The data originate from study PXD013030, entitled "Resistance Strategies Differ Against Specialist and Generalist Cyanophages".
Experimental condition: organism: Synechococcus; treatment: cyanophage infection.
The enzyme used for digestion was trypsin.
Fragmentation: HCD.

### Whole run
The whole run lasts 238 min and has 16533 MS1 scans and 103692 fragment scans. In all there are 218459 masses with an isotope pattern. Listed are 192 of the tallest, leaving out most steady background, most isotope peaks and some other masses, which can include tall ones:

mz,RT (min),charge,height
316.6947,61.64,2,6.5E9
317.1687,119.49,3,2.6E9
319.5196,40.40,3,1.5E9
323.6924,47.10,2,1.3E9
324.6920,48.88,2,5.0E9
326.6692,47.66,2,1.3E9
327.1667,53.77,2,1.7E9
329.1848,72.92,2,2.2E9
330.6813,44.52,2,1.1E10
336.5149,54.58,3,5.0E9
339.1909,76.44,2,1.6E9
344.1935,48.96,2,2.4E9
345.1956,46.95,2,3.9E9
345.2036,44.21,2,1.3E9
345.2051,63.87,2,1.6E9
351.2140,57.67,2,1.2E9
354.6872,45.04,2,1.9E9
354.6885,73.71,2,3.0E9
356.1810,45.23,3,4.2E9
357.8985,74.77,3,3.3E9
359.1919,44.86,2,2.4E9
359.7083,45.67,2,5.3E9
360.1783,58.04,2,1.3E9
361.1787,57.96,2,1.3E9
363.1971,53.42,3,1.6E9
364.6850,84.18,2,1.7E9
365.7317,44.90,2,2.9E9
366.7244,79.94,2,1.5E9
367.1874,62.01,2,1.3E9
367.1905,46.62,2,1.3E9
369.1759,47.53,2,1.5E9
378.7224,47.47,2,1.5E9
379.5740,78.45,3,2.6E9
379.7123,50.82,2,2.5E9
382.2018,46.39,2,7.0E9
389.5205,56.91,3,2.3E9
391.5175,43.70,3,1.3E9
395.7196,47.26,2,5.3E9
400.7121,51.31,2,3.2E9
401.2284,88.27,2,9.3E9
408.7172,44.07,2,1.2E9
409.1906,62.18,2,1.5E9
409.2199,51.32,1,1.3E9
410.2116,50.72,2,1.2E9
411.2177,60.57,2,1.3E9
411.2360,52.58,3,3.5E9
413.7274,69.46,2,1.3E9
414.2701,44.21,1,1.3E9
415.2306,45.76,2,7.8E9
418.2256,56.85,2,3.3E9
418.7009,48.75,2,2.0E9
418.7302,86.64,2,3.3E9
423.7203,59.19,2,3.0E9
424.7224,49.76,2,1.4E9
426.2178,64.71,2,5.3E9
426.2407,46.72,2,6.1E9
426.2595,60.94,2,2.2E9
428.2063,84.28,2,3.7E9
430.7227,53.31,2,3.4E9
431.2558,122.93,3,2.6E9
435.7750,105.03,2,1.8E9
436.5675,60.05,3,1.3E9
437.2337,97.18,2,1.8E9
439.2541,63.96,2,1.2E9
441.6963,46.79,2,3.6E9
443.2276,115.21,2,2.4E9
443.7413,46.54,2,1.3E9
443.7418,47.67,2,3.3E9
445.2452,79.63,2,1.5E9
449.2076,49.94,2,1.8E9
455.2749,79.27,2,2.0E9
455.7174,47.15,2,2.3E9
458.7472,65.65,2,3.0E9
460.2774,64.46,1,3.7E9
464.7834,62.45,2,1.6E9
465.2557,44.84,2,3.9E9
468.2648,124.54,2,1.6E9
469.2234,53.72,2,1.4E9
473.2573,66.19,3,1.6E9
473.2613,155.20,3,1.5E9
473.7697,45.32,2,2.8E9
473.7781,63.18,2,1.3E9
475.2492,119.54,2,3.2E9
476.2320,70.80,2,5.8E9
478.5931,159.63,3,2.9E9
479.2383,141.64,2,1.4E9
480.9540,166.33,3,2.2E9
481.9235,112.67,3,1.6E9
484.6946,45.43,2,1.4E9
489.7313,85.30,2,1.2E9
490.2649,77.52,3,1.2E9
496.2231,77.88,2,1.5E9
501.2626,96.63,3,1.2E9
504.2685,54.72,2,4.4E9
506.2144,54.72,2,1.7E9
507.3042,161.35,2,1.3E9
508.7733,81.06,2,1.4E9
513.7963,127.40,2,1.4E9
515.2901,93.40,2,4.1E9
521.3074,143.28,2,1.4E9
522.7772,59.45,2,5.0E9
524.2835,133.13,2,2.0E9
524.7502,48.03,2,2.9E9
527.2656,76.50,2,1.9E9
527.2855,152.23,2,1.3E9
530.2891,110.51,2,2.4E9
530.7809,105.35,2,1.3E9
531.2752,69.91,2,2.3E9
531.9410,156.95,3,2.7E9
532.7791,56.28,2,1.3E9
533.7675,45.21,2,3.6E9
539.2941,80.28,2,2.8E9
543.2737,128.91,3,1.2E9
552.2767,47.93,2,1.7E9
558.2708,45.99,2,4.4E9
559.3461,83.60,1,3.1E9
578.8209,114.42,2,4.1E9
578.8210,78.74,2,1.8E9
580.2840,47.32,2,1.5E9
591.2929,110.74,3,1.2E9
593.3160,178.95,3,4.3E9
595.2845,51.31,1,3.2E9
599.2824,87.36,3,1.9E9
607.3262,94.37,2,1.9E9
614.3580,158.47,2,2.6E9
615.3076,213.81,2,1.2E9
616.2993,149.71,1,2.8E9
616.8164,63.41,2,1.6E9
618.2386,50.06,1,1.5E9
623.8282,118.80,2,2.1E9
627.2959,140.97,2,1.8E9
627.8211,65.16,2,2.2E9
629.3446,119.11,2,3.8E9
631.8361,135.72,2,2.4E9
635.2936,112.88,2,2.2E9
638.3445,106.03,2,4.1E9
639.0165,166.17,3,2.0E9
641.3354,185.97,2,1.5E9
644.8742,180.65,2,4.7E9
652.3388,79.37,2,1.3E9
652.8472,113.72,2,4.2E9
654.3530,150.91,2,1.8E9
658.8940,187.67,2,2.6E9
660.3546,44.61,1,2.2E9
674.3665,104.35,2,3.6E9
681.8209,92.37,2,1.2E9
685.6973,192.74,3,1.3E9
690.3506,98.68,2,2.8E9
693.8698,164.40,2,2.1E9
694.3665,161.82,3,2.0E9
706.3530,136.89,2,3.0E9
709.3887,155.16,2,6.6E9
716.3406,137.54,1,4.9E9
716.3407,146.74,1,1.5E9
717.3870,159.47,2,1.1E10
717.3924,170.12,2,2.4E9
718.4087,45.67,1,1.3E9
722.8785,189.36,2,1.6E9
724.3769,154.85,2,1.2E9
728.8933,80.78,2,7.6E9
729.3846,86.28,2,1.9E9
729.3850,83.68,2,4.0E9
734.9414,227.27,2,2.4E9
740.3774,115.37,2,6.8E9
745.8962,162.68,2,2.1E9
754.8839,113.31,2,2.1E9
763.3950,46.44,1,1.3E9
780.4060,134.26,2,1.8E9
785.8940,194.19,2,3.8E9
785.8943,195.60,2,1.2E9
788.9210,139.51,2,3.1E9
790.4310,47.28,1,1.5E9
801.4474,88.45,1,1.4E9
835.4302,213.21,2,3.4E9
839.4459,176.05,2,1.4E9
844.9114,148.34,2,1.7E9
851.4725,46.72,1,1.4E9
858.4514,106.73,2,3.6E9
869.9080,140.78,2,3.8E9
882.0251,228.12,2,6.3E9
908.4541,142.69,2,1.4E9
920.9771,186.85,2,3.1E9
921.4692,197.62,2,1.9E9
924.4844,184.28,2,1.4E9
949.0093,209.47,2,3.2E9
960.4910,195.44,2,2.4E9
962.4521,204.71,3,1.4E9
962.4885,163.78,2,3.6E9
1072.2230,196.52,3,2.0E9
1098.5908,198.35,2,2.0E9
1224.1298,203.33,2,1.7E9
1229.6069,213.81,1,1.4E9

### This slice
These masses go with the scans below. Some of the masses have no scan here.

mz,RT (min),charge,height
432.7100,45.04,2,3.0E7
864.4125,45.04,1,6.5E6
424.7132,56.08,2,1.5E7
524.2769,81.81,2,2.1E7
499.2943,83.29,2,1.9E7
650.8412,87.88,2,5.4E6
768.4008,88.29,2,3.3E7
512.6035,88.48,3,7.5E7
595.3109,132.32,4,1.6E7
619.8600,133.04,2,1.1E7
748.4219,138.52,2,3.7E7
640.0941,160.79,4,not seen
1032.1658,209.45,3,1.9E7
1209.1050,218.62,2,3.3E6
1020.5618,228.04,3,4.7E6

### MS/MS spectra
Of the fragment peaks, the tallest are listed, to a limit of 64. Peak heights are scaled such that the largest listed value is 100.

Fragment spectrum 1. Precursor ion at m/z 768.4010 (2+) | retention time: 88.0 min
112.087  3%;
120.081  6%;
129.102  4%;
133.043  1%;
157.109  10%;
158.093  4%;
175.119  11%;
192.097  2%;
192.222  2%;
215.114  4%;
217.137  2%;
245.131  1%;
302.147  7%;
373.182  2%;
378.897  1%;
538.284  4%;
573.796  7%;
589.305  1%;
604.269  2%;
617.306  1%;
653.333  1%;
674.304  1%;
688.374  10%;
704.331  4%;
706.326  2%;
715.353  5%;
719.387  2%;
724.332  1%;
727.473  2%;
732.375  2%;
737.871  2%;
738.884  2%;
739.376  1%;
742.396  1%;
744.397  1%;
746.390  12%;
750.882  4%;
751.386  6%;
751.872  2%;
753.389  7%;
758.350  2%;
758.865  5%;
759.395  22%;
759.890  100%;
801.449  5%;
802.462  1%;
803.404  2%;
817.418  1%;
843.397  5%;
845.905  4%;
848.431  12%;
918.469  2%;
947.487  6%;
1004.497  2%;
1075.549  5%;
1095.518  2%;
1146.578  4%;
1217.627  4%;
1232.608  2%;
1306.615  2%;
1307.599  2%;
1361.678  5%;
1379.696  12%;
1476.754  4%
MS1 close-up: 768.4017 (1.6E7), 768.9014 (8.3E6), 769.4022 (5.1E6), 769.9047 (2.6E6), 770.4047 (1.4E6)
Peak assignments:
y1: 175.119
y6: 589.305
y7: 688.374
y8: 817.418
y9: 918.469
y12: 1232.608
y13: 1379.696
b6: 719.387
b7: 848.431
b8: 947.487
b9: 1075.549
b9++: 538.284
b10: 1146.578
b10++: 573.796
b11: 1217.627
b13: 1361.678
y1-H2O: 157.109
y1-NH3: 158.093
y2-NH3: 215.114
y3-NH3: 302.147
y4-NH3: 373.182
p-H2O++: 759.395
p-NH3++: 759.890
R-NH3 immonium: 112.087
F immonium: 120.081
Peptide candidates:
1. RFLSNTEVQAASGR (secure)

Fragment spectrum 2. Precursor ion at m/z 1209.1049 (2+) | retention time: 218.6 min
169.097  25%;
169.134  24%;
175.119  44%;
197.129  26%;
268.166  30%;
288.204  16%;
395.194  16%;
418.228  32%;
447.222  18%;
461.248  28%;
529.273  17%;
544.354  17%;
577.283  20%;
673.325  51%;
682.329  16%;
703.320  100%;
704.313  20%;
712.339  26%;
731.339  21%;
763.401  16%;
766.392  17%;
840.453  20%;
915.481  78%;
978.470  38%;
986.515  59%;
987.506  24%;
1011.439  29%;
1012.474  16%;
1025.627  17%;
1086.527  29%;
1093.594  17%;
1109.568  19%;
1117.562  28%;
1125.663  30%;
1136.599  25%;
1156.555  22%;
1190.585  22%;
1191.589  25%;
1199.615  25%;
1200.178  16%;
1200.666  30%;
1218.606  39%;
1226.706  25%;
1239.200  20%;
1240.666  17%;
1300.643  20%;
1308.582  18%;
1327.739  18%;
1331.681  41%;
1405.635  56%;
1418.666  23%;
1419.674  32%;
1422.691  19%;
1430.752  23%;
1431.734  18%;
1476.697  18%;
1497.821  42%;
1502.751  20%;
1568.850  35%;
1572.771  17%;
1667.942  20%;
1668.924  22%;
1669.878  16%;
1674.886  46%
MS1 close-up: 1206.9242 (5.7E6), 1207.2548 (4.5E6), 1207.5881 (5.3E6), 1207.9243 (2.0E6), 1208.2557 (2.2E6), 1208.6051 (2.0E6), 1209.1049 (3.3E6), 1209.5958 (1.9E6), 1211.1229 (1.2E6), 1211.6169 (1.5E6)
Peak assignments:
y5: 577.283
y8: 915.481
y9: 986.515
y10: 1117.562
y11: 1218.606
y12: 1331.681
y13: 1430.752
b6: 731.339
b9: 1086.527
b10: 1199.615
b11: 1300.643
b13: 1502.751
y15-NH3: 1669.878
Peptide candidates:
1. DQIQM[Oxidation]VQQVLTMAPQISDDLK (probable)

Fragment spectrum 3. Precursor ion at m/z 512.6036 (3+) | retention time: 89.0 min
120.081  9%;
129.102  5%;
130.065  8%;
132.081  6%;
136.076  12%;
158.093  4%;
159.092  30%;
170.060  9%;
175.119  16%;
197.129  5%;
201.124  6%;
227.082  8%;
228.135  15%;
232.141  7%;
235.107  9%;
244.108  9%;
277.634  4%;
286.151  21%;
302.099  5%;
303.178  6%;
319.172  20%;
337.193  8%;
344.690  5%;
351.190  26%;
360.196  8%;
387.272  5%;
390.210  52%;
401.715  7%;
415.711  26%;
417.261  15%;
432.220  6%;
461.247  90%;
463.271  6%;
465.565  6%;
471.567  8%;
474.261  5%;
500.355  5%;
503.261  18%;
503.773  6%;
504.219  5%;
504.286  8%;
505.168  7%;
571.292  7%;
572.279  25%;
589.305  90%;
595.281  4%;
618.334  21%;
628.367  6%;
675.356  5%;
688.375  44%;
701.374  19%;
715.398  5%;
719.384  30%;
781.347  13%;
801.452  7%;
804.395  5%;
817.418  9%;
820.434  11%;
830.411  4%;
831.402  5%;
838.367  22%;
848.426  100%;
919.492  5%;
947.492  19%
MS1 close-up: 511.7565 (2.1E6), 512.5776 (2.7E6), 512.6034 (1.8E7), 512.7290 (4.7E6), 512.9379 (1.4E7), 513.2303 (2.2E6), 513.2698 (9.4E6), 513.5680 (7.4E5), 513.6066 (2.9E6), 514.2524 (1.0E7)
Same neutral mass as scan 1, at another charge. Shared peaks include scan 1's b6, b7, b8, y1, y6, y7 and y8.
Peak assignments:
y1: 175.119
y2: 232.141
y3: 319.172
y4: 390.210
y5: 461.247
y6: 589.305
y7: 688.375
y7++: 344.690
y8: 817.418
b3: 417.261
b5: 618.334
b6: 719.384
b6++: 360.196
b7: 848.426
b8: 947.492
y1-NH3: 158.093
y6-H2O: 571.292
y6-NH3: 572.279
y6-H2O++: 286.151
b6-H2O: 701.374
b6-H2O++: 351.190
b7-H2O: 830.411
b7-NH3: 831.402
b7-H2O++: 415.711
a7: 820.434
internal-LS: 201.124
internal-VQ: 228.135
F immonium: 120.081
Peptide candidates:
1. RFLSNTEVQAASGR (secure)

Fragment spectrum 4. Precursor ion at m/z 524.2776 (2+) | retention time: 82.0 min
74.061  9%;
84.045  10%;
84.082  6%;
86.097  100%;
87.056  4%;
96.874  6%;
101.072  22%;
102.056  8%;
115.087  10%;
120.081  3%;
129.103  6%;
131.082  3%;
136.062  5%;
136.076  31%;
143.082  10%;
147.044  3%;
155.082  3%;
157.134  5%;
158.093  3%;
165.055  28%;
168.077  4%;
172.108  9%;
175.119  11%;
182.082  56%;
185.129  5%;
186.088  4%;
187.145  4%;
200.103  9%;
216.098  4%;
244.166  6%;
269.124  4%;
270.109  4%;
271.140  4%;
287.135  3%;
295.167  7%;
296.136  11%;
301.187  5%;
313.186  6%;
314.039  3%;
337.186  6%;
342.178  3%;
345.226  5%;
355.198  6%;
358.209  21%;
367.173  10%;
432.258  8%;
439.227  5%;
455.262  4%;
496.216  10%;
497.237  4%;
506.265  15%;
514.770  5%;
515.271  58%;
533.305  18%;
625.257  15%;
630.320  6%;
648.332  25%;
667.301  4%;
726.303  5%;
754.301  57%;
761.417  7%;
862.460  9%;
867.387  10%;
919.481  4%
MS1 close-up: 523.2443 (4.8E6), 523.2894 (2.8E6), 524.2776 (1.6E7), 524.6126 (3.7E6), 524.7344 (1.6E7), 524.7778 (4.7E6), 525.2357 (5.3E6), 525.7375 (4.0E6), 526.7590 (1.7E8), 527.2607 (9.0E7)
Peak assignments:
y1: 175.119
y3: 345.226
y4: 432.258
y5: 533.305
y6: 648.332
y7: 761.417
y8: 862.460
y9: 919.481
b2: 186.088
b3: 287.135
y6-H2O: 630.320
b2-H2O: 168.077
b3-H2O: 269.124
b3-NH3: 270.109
b5-H2O: 497.237
a1: 101.072
a2: 158.093
p-H2O++: 515.271
T immonium: 74.061
Q-NH3 immonium: 84.045
L/I immonium: 86.097
Peptide candidates:
1. QGTLDTSGLR (secure)

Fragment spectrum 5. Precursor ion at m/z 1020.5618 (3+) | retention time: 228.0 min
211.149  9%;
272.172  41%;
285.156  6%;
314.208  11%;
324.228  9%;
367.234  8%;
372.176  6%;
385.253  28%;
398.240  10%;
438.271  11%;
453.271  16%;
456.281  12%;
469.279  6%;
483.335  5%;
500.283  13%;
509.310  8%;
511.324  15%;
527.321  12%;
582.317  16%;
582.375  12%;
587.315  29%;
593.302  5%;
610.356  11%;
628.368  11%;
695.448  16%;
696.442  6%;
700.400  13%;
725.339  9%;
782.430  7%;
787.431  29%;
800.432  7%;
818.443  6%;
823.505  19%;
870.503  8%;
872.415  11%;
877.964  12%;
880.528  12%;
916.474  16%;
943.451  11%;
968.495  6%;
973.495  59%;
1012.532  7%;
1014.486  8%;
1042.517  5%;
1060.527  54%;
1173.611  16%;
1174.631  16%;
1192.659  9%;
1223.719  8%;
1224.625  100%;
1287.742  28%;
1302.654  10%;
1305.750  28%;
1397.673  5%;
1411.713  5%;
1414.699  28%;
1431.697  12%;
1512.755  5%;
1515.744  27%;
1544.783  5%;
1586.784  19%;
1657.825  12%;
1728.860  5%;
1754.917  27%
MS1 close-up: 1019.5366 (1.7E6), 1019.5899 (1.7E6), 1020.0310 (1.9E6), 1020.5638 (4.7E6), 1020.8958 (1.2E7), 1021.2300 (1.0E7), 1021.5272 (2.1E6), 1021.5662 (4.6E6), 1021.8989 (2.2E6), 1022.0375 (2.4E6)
Peak assignments:
y2: 272.172
y3: 385.253
y4: 500.283
y5: 587.315
y6: 700.400
y7: 787.431
y8: 916.474
y9: 973.495
y10: 1060.527
y11: 1173.611
y12: 1302.654
y13: 1431.697
y14: 1544.783
y16: 1754.917
y16++: 877.964
b4: 285.156
b5: 398.240
b6: 511.324
b8: 695.448
b9: 823.505
b10: 880.528
b13: 1192.659
b14: 1305.750
y10-H2O: 1042.517
b14-H2O: 1287.742
internal-IPL: 324.228
internal-LEE: 372.176
internal-PLLE: 453.271
internal-PLLEE: 582.317
Peptide candidates:
1. AGGVLLALQGPQSIPLLEELSGESLSDLPR (secure)
Likely interfering peptide: SLLAAATWPLAAFGEFTSGK (2+), giving b3 314.208, b5 456.281, b6 527.321, b7 628.368, y8 872.415, y9 943.451, y10 1014.486, y12 1224.625

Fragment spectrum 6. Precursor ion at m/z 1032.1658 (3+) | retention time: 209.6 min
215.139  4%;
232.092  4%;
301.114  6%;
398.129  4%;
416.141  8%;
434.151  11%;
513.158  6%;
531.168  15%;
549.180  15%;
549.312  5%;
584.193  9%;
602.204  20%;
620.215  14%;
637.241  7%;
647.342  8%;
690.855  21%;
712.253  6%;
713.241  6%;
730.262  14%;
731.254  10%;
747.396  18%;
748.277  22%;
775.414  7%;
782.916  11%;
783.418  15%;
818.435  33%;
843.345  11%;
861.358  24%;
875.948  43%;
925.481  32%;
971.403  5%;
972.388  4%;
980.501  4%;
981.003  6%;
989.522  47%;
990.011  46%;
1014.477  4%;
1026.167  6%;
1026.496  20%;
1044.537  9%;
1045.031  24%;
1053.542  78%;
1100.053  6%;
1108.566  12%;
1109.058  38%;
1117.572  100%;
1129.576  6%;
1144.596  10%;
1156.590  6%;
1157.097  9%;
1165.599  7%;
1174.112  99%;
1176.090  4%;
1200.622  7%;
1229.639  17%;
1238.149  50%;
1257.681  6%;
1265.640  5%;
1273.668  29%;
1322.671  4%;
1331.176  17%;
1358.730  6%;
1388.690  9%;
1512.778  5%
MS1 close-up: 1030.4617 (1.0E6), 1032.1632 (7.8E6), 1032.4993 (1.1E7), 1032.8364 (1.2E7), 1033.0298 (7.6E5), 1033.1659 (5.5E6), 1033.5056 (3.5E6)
Peak assignments:
y4: 549.312
y6: 775.414
y10++: 647.342
y11++: 690.855
y12++: 747.396
y13++: 782.916
y14++: 818.435
y15++: 875.948
y16++: 925.481
y17++: 989.522
y18++: 1053.542
y19++: 1117.572
y20++: 1174.112
y21++: 1238.149
y22++: 1273.668
y23++: 1331.176
y24++: 1388.690
b3: 232.092
b5: 434.151
b6: 549.180
b7: 620.215
b8: 748.277
b9: 861.358
y17-H2O++: 980.501
y17-NH3++: 981.003
y18-H2O++: 1044.537
y18-NH3++: 1045.031
y19-H2O++: 1108.566
y19-NH3++: 1109.058
y20-NH3++: 1165.599
y21-NH3++: 1229.639
y23-NH3++: 1322.671
b4-H2O: 301.114
b5-H2O: 416.141
b6-H2O: 531.168
b7-H2O: 602.204
b8-H2O: 730.262
b8-NH3: 731.254
b9-H2O: 843.345
b10-H2O: 971.403
b10-NH3: 972.388
p-H2O+++: 1026.167
p-NH3+++: 1026.496
y13++ isotope: 783.418
Peptide candidates:
1. SGSSDDAQLQQQVDAALSSQFRPEFLNR (secure)

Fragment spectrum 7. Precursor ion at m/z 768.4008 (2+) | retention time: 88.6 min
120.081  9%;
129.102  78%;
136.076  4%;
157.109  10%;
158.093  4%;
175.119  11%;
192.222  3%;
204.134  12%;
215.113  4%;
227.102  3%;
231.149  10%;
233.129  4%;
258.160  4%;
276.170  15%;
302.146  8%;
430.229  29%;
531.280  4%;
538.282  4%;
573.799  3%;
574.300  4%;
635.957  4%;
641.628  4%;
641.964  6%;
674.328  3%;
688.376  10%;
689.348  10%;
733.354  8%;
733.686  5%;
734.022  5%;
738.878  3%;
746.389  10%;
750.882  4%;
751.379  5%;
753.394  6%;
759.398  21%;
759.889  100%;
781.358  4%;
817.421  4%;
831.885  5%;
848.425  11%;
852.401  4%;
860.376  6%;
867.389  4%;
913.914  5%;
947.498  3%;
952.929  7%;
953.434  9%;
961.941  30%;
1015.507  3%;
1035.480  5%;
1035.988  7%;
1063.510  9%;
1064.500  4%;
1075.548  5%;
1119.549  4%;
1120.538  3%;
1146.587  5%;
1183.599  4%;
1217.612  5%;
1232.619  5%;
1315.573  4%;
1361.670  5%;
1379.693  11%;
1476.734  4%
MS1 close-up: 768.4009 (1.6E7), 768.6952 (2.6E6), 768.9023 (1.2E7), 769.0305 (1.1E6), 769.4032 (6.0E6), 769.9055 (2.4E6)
The same precursor as scan 1. Recurring here: that scan's b10++, b11, b13, y1, y7, y8, y12 and y13.
Peak assignments:
y1: 175.119
y7: 688.376
y8: 817.421
y11: 1119.549
y12: 1232.619
y13: 1379.693
b7: 848.425
b8: 947.498
b9: 1075.548
b9++: 538.282
b10: 1146.587
b10++: 573.799
b11: 1217.612
b13: 1361.670
y1-H2O: 157.109
y1-NH3: 158.093
y2-NH3: 215.113
y3-NH3: 302.146
p-H2O++: 759.398
p-NH3++: 759.889
F immonium: 120.081
b10++ isotope: 574.300
Peptide candidates:
1. RFLSNTEVQAASGR (secure)

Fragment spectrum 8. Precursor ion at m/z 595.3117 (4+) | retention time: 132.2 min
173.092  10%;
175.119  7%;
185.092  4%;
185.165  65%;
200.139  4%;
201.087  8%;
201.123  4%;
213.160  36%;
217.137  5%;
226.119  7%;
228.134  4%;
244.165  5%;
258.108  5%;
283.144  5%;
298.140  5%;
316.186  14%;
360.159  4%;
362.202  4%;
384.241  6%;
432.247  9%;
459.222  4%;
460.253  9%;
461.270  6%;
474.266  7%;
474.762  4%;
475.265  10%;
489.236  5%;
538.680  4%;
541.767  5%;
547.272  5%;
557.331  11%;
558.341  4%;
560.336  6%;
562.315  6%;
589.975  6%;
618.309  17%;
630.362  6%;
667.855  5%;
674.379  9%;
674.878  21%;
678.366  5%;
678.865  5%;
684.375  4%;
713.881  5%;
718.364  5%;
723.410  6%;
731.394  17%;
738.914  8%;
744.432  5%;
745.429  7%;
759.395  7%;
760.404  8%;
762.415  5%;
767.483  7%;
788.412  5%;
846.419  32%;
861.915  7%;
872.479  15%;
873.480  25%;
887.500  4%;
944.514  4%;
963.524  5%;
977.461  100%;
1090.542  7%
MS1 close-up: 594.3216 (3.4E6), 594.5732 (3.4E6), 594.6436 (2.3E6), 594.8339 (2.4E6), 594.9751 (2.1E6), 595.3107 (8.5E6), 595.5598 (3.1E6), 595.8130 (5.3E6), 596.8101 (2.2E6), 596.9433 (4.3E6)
Peak assignments: -
Peptide candidates: no reliable match

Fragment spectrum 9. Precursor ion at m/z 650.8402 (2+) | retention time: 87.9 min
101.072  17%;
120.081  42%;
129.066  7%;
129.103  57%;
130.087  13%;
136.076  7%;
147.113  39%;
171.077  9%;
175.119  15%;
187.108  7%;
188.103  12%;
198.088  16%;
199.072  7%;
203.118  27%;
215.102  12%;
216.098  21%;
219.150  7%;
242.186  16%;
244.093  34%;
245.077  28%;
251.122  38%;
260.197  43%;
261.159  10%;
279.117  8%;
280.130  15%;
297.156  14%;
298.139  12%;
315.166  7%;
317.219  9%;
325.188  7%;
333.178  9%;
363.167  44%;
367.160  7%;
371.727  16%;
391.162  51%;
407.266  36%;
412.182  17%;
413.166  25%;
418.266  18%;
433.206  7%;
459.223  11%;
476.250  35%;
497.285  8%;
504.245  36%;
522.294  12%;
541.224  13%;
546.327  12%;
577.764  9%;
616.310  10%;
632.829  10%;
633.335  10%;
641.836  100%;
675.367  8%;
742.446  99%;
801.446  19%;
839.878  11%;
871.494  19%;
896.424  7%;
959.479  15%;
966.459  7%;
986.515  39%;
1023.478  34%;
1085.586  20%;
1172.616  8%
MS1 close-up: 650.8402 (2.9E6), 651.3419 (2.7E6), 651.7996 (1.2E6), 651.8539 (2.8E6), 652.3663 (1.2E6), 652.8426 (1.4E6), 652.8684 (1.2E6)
Peak assignments:
y1: 147.113
y2: 333.178
y9: 1085.586
y10: 1172.616
b2: 216.098
y1-H2O: 129.103
y1-NH3: 130.087
y2-H2O: 315.166
b2-H2O: 198.088
b2-NH3: 199.072
a1: 101.072
a2: 188.103
p-H2O++: 641.836
Peptide candidates:
1. QSPLDQSLVE[Carbamidomethyl]K (uncertain)

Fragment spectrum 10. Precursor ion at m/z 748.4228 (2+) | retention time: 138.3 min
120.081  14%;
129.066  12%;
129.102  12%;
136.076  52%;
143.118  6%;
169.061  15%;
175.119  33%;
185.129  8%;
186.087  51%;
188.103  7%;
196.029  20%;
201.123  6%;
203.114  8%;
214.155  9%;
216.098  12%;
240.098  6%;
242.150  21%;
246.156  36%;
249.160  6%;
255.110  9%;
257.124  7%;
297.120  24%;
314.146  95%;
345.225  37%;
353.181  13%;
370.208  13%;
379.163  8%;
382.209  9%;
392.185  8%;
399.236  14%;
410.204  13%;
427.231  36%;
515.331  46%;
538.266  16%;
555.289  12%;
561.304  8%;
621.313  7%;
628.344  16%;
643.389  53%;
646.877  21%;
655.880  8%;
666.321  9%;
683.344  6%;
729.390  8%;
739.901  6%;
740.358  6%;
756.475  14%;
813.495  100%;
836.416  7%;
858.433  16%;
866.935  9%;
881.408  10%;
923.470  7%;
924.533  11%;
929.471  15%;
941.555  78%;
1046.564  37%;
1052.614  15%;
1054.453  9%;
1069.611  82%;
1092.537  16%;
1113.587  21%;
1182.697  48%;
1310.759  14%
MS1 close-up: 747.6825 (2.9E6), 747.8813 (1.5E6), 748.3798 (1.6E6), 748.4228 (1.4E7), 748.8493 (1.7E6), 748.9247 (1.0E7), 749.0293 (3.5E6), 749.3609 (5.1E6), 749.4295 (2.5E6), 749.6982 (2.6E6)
Peak assignments:
y1: 175.119
y2: 246.156
y3: 345.225
y5: 515.331
y6: 643.389
y7: 756.475
y8: 813.495
y9: 941.555
y10: 1069.611
y11: 1182.697
y12: 1310.759
y12++: 655.880
b2: 186.087
b3: 314.146
b4: 427.231
b5: 555.289
b6: 683.344
y9-NH3: 924.533
b2-NH3: 169.061
b3-NH3: 297.120
b4-NH3: 410.204
b5-NH3: 538.266
b6-NH3: 666.321
a4: 399.236
p-NH3++: 739.901
internal-QL-CO: 214.155
internal-QL: 242.150
internal-QQ: 257.124
internal-QQL: 370.208
Peptide candidates:
1. GQQLQQGIQGLVAR (secure)

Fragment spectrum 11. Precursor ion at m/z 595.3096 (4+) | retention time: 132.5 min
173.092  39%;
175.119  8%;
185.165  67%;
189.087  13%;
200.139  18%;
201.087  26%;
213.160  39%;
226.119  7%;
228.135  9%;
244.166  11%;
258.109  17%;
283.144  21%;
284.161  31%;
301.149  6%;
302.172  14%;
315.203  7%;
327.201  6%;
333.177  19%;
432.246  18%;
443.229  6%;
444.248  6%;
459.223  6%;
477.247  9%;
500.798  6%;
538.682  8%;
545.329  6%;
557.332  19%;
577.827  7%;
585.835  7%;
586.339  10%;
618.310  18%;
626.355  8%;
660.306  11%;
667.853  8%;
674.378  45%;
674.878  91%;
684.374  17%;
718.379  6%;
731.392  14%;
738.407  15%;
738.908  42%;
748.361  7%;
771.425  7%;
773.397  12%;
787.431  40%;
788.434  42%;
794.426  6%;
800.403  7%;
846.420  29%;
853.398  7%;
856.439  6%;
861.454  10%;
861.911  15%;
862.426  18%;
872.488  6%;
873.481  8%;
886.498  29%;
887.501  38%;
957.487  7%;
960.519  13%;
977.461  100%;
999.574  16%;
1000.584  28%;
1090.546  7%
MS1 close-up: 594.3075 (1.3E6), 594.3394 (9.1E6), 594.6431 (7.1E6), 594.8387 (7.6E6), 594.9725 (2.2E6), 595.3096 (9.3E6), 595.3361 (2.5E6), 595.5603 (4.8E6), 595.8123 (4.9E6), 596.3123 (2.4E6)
Peak assignments:
y2: 244.166
y3: 315.203
y4: 444.248
y11++: 667.853
y12++: 718.379
y15++: 861.911
b3++: 173.092
b5: 557.332
y15-NH3++: 853.398
b2-H2O: 226.119
Peptide candidates:
1. KDTLVVGDDTFTTK[Carbamidomethyl]NLEEAPK (outside chance)

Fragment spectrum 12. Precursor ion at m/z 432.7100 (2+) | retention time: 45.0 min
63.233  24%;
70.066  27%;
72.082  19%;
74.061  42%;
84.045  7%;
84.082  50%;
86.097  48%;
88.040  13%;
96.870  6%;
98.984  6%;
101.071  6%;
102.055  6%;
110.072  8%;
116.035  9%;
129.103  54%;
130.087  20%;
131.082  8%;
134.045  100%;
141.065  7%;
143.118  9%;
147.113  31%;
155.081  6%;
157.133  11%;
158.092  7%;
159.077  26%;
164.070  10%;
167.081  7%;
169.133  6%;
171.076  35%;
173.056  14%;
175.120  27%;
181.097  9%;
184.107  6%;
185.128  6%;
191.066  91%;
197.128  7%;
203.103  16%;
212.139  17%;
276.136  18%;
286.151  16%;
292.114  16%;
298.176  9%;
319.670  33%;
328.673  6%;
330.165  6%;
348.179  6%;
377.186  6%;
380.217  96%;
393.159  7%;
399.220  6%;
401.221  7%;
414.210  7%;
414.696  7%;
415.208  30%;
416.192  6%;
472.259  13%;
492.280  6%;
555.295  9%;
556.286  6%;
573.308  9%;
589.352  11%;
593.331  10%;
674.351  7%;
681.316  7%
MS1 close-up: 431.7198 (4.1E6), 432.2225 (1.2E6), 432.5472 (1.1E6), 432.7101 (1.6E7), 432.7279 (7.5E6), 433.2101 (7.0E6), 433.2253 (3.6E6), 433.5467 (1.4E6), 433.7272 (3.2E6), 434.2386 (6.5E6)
Peak assignments:
y1: 134.045
y2: 191.066
y3: 292.114
y4: 393.159
b2: 276.136
b4: 472.259
b5: 573.308
b6: 674.351
y1-H2O: 116.035
y2-H2O: 173.056
b2-CH4SO: 212.139
b5-H2O: 555.295
b5-NH3: 556.286
b6-H2O++: 328.673
internal-PVT: 298.176
P immonium: 70.066
V immonium: 72.082
T immonium: 74.061
K-NH3 immonium: 84.082
D immonium: 88.040
Peptide candidates:
1. KM[Oxidation]PVTTGD (secure)

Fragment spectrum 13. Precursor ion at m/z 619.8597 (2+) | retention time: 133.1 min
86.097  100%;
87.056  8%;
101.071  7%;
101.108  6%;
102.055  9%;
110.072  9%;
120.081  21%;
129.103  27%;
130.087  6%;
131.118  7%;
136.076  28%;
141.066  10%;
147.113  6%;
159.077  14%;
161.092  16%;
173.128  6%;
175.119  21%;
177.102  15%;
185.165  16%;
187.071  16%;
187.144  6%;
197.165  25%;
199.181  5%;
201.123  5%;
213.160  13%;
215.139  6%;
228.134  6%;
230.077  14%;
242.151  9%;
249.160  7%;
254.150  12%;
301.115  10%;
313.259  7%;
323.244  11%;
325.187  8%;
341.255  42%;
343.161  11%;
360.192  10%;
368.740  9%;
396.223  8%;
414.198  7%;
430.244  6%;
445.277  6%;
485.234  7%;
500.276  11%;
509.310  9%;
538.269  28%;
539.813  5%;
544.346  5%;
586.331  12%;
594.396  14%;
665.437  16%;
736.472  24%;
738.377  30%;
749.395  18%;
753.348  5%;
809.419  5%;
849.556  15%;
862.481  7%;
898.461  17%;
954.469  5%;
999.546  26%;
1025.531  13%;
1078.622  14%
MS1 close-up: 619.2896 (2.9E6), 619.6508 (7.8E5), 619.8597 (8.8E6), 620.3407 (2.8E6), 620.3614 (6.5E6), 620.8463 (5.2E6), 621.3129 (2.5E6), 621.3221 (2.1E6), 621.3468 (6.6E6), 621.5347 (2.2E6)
Peak assignments:
y2: 161.092
y10: 898.461
b3: 341.255
b6: 594.396
b7: 665.437
b8: 736.472
b8++: 368.740
b9: 849.556
b11: 1078.622
b11++: 539.813
y5-H2O: 485.234
b3-H2O: 323.244
a1: 101.108
a3: 313.259
internal-GVA: 228.134
internal-VAA: 242.151
internal-PGV: 254.150
internal-NDA: 301.115
internal-PGVA: 325.187
internal-LND: 343.161
internal-PGVAA: 396.223
internal-ALND: 414.198
internal-PGVAAL: 509.310
L/I immonium: 86.097
N immonium: 87.056
Peptide candidates:
1. KVLPGVAALNDAA (secure)

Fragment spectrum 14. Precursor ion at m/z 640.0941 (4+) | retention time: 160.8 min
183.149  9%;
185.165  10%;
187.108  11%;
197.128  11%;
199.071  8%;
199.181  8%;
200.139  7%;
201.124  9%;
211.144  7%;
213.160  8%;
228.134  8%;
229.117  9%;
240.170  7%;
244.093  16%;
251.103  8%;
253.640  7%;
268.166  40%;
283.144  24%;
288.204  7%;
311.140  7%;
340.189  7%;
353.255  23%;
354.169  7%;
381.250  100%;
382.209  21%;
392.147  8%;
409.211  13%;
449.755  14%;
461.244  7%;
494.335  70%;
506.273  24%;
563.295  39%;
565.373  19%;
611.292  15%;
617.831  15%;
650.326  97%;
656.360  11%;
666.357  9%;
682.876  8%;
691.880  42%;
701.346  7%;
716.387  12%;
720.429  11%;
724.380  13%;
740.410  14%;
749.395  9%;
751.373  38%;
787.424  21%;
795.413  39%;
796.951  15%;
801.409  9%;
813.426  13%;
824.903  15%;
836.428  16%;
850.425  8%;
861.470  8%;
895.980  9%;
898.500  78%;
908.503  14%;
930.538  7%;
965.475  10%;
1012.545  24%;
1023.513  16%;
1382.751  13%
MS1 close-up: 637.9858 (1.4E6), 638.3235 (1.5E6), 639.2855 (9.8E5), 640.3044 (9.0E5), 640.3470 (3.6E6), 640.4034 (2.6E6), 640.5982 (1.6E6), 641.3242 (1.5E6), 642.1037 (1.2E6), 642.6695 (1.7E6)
Peak assignments:
y4: 506.273
y4++: 253.640
y5: 563.295
y6: 650.326
y7: 749.395
y8: 836.428
y9: 965.475
b11++: 656.360
b12: 1382.751
b12++: 691.880
b13++: 740.410
b14++: 796.951
b15++: 861.470
y16-NH3++: 850.425
b12-H2O++: 682.876
b16-H2O++: 895.980
internal-PIE: 340.189
Peptide candidates:
1. EKQLDKVELVEAPIESVSGPSFR (probable)

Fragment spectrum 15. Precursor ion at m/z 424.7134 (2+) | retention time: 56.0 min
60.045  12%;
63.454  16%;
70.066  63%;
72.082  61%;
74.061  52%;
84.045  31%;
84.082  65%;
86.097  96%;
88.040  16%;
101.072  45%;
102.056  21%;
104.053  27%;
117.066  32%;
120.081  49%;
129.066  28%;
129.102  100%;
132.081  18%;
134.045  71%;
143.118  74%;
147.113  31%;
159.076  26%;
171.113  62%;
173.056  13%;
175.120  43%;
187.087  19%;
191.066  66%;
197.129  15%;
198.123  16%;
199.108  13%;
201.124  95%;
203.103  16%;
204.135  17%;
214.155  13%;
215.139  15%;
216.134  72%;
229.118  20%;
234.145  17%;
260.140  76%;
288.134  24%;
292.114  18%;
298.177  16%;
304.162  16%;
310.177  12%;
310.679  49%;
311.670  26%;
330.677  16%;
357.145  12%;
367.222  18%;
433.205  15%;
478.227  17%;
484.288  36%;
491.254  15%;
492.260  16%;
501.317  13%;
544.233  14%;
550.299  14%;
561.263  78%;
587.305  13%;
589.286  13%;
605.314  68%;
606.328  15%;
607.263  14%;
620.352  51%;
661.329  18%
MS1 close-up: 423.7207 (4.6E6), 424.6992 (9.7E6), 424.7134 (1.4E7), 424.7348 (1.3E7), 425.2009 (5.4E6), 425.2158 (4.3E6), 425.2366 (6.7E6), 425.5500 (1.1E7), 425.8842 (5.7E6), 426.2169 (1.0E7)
Peak assignments:
y1: 134.045
y2: 191.066
y3: 292.114
y6: 589.286
b2: 260.140
y2-H2O: 173.056
P immonium: 70.066
V immonium: 72.082
T immonium: 74.061
K-NH3 immonium: 84.082
D immonium: 88.040
M immonium: 104.053
Peptide candidates:
1. KMPVTTGD (outside chance)

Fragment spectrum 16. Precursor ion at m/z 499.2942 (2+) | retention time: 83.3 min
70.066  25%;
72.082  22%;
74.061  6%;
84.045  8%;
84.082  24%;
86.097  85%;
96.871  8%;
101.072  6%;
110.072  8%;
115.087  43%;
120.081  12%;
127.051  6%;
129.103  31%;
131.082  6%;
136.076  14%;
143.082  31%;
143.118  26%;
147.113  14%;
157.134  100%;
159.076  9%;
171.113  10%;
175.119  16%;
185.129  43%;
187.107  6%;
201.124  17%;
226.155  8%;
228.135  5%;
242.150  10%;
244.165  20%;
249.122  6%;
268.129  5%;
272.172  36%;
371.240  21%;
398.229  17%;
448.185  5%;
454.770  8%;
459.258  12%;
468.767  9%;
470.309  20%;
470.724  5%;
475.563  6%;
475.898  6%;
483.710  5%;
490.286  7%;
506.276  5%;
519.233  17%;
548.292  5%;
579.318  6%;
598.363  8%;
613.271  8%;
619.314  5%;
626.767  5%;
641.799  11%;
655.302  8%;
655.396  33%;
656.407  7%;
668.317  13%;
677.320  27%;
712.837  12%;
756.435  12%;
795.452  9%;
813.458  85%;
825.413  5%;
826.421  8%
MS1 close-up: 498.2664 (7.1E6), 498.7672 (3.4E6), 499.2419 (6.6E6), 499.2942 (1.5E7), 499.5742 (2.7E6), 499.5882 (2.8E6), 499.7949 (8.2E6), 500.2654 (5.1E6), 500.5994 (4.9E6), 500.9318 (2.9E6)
Peak assignments:
y1: 175.119
y2: 272.172
y3: 371.240
y4: 470.309
y5: 598.363
y7: 756.435
y8: 813.458
b2: 185.129
b3: 242.150
y8-H2O: 795.452
y8-H2O++: 398.229
y9-H2O++: 454.770
a2: 157.134
p-H2O++: 490.286
internal-GT-CO: 131.082
internal-LG-CO: 143.118
internal-GT: 159.076
internal-LG: 171.113
internal-QV: 228.135
P immonium: 70.066
V immonium: 72.082
T immonium: 74.061
Q-NH3 immonium: 84.045
L/I immonium: 86.097
Q immonium: 101.072
Peptide candidates:
1. ALGTGQVVPR (secure)

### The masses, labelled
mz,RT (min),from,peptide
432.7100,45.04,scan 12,KM[Oxidation]PVTTGD
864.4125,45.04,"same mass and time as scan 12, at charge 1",KM[Oxidation]PVTTGD
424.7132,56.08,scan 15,KMPVTTGD (only a guess)
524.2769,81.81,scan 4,QGTLDTSGLR
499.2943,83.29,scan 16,ALGTGQVVPR
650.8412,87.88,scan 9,QSPLDQSLVE[Carbamidomethyl]K (only a guess)
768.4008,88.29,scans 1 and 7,RFLSNTEVQAASGR
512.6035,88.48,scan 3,RFLSNTEVQAASGR
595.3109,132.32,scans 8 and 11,KDTLVVGDDTFTTK[Carbamidomethyl]NLEEAPK (only a guess)
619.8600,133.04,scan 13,KVLPGVAALNDAA
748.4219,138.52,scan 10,GQQLQQGIQGLVAR
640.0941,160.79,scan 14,EKQLDKVELVEAPIESVSGPSFR
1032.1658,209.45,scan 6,SGSSDDAQLQQQVDAALSSQFRPEFLNR
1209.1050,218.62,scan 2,DQIQM[Oxidation]VQQVLTMAPQISDDLK
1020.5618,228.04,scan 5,AGGVLLALQGPQSIPLLEELSGESLSDLPR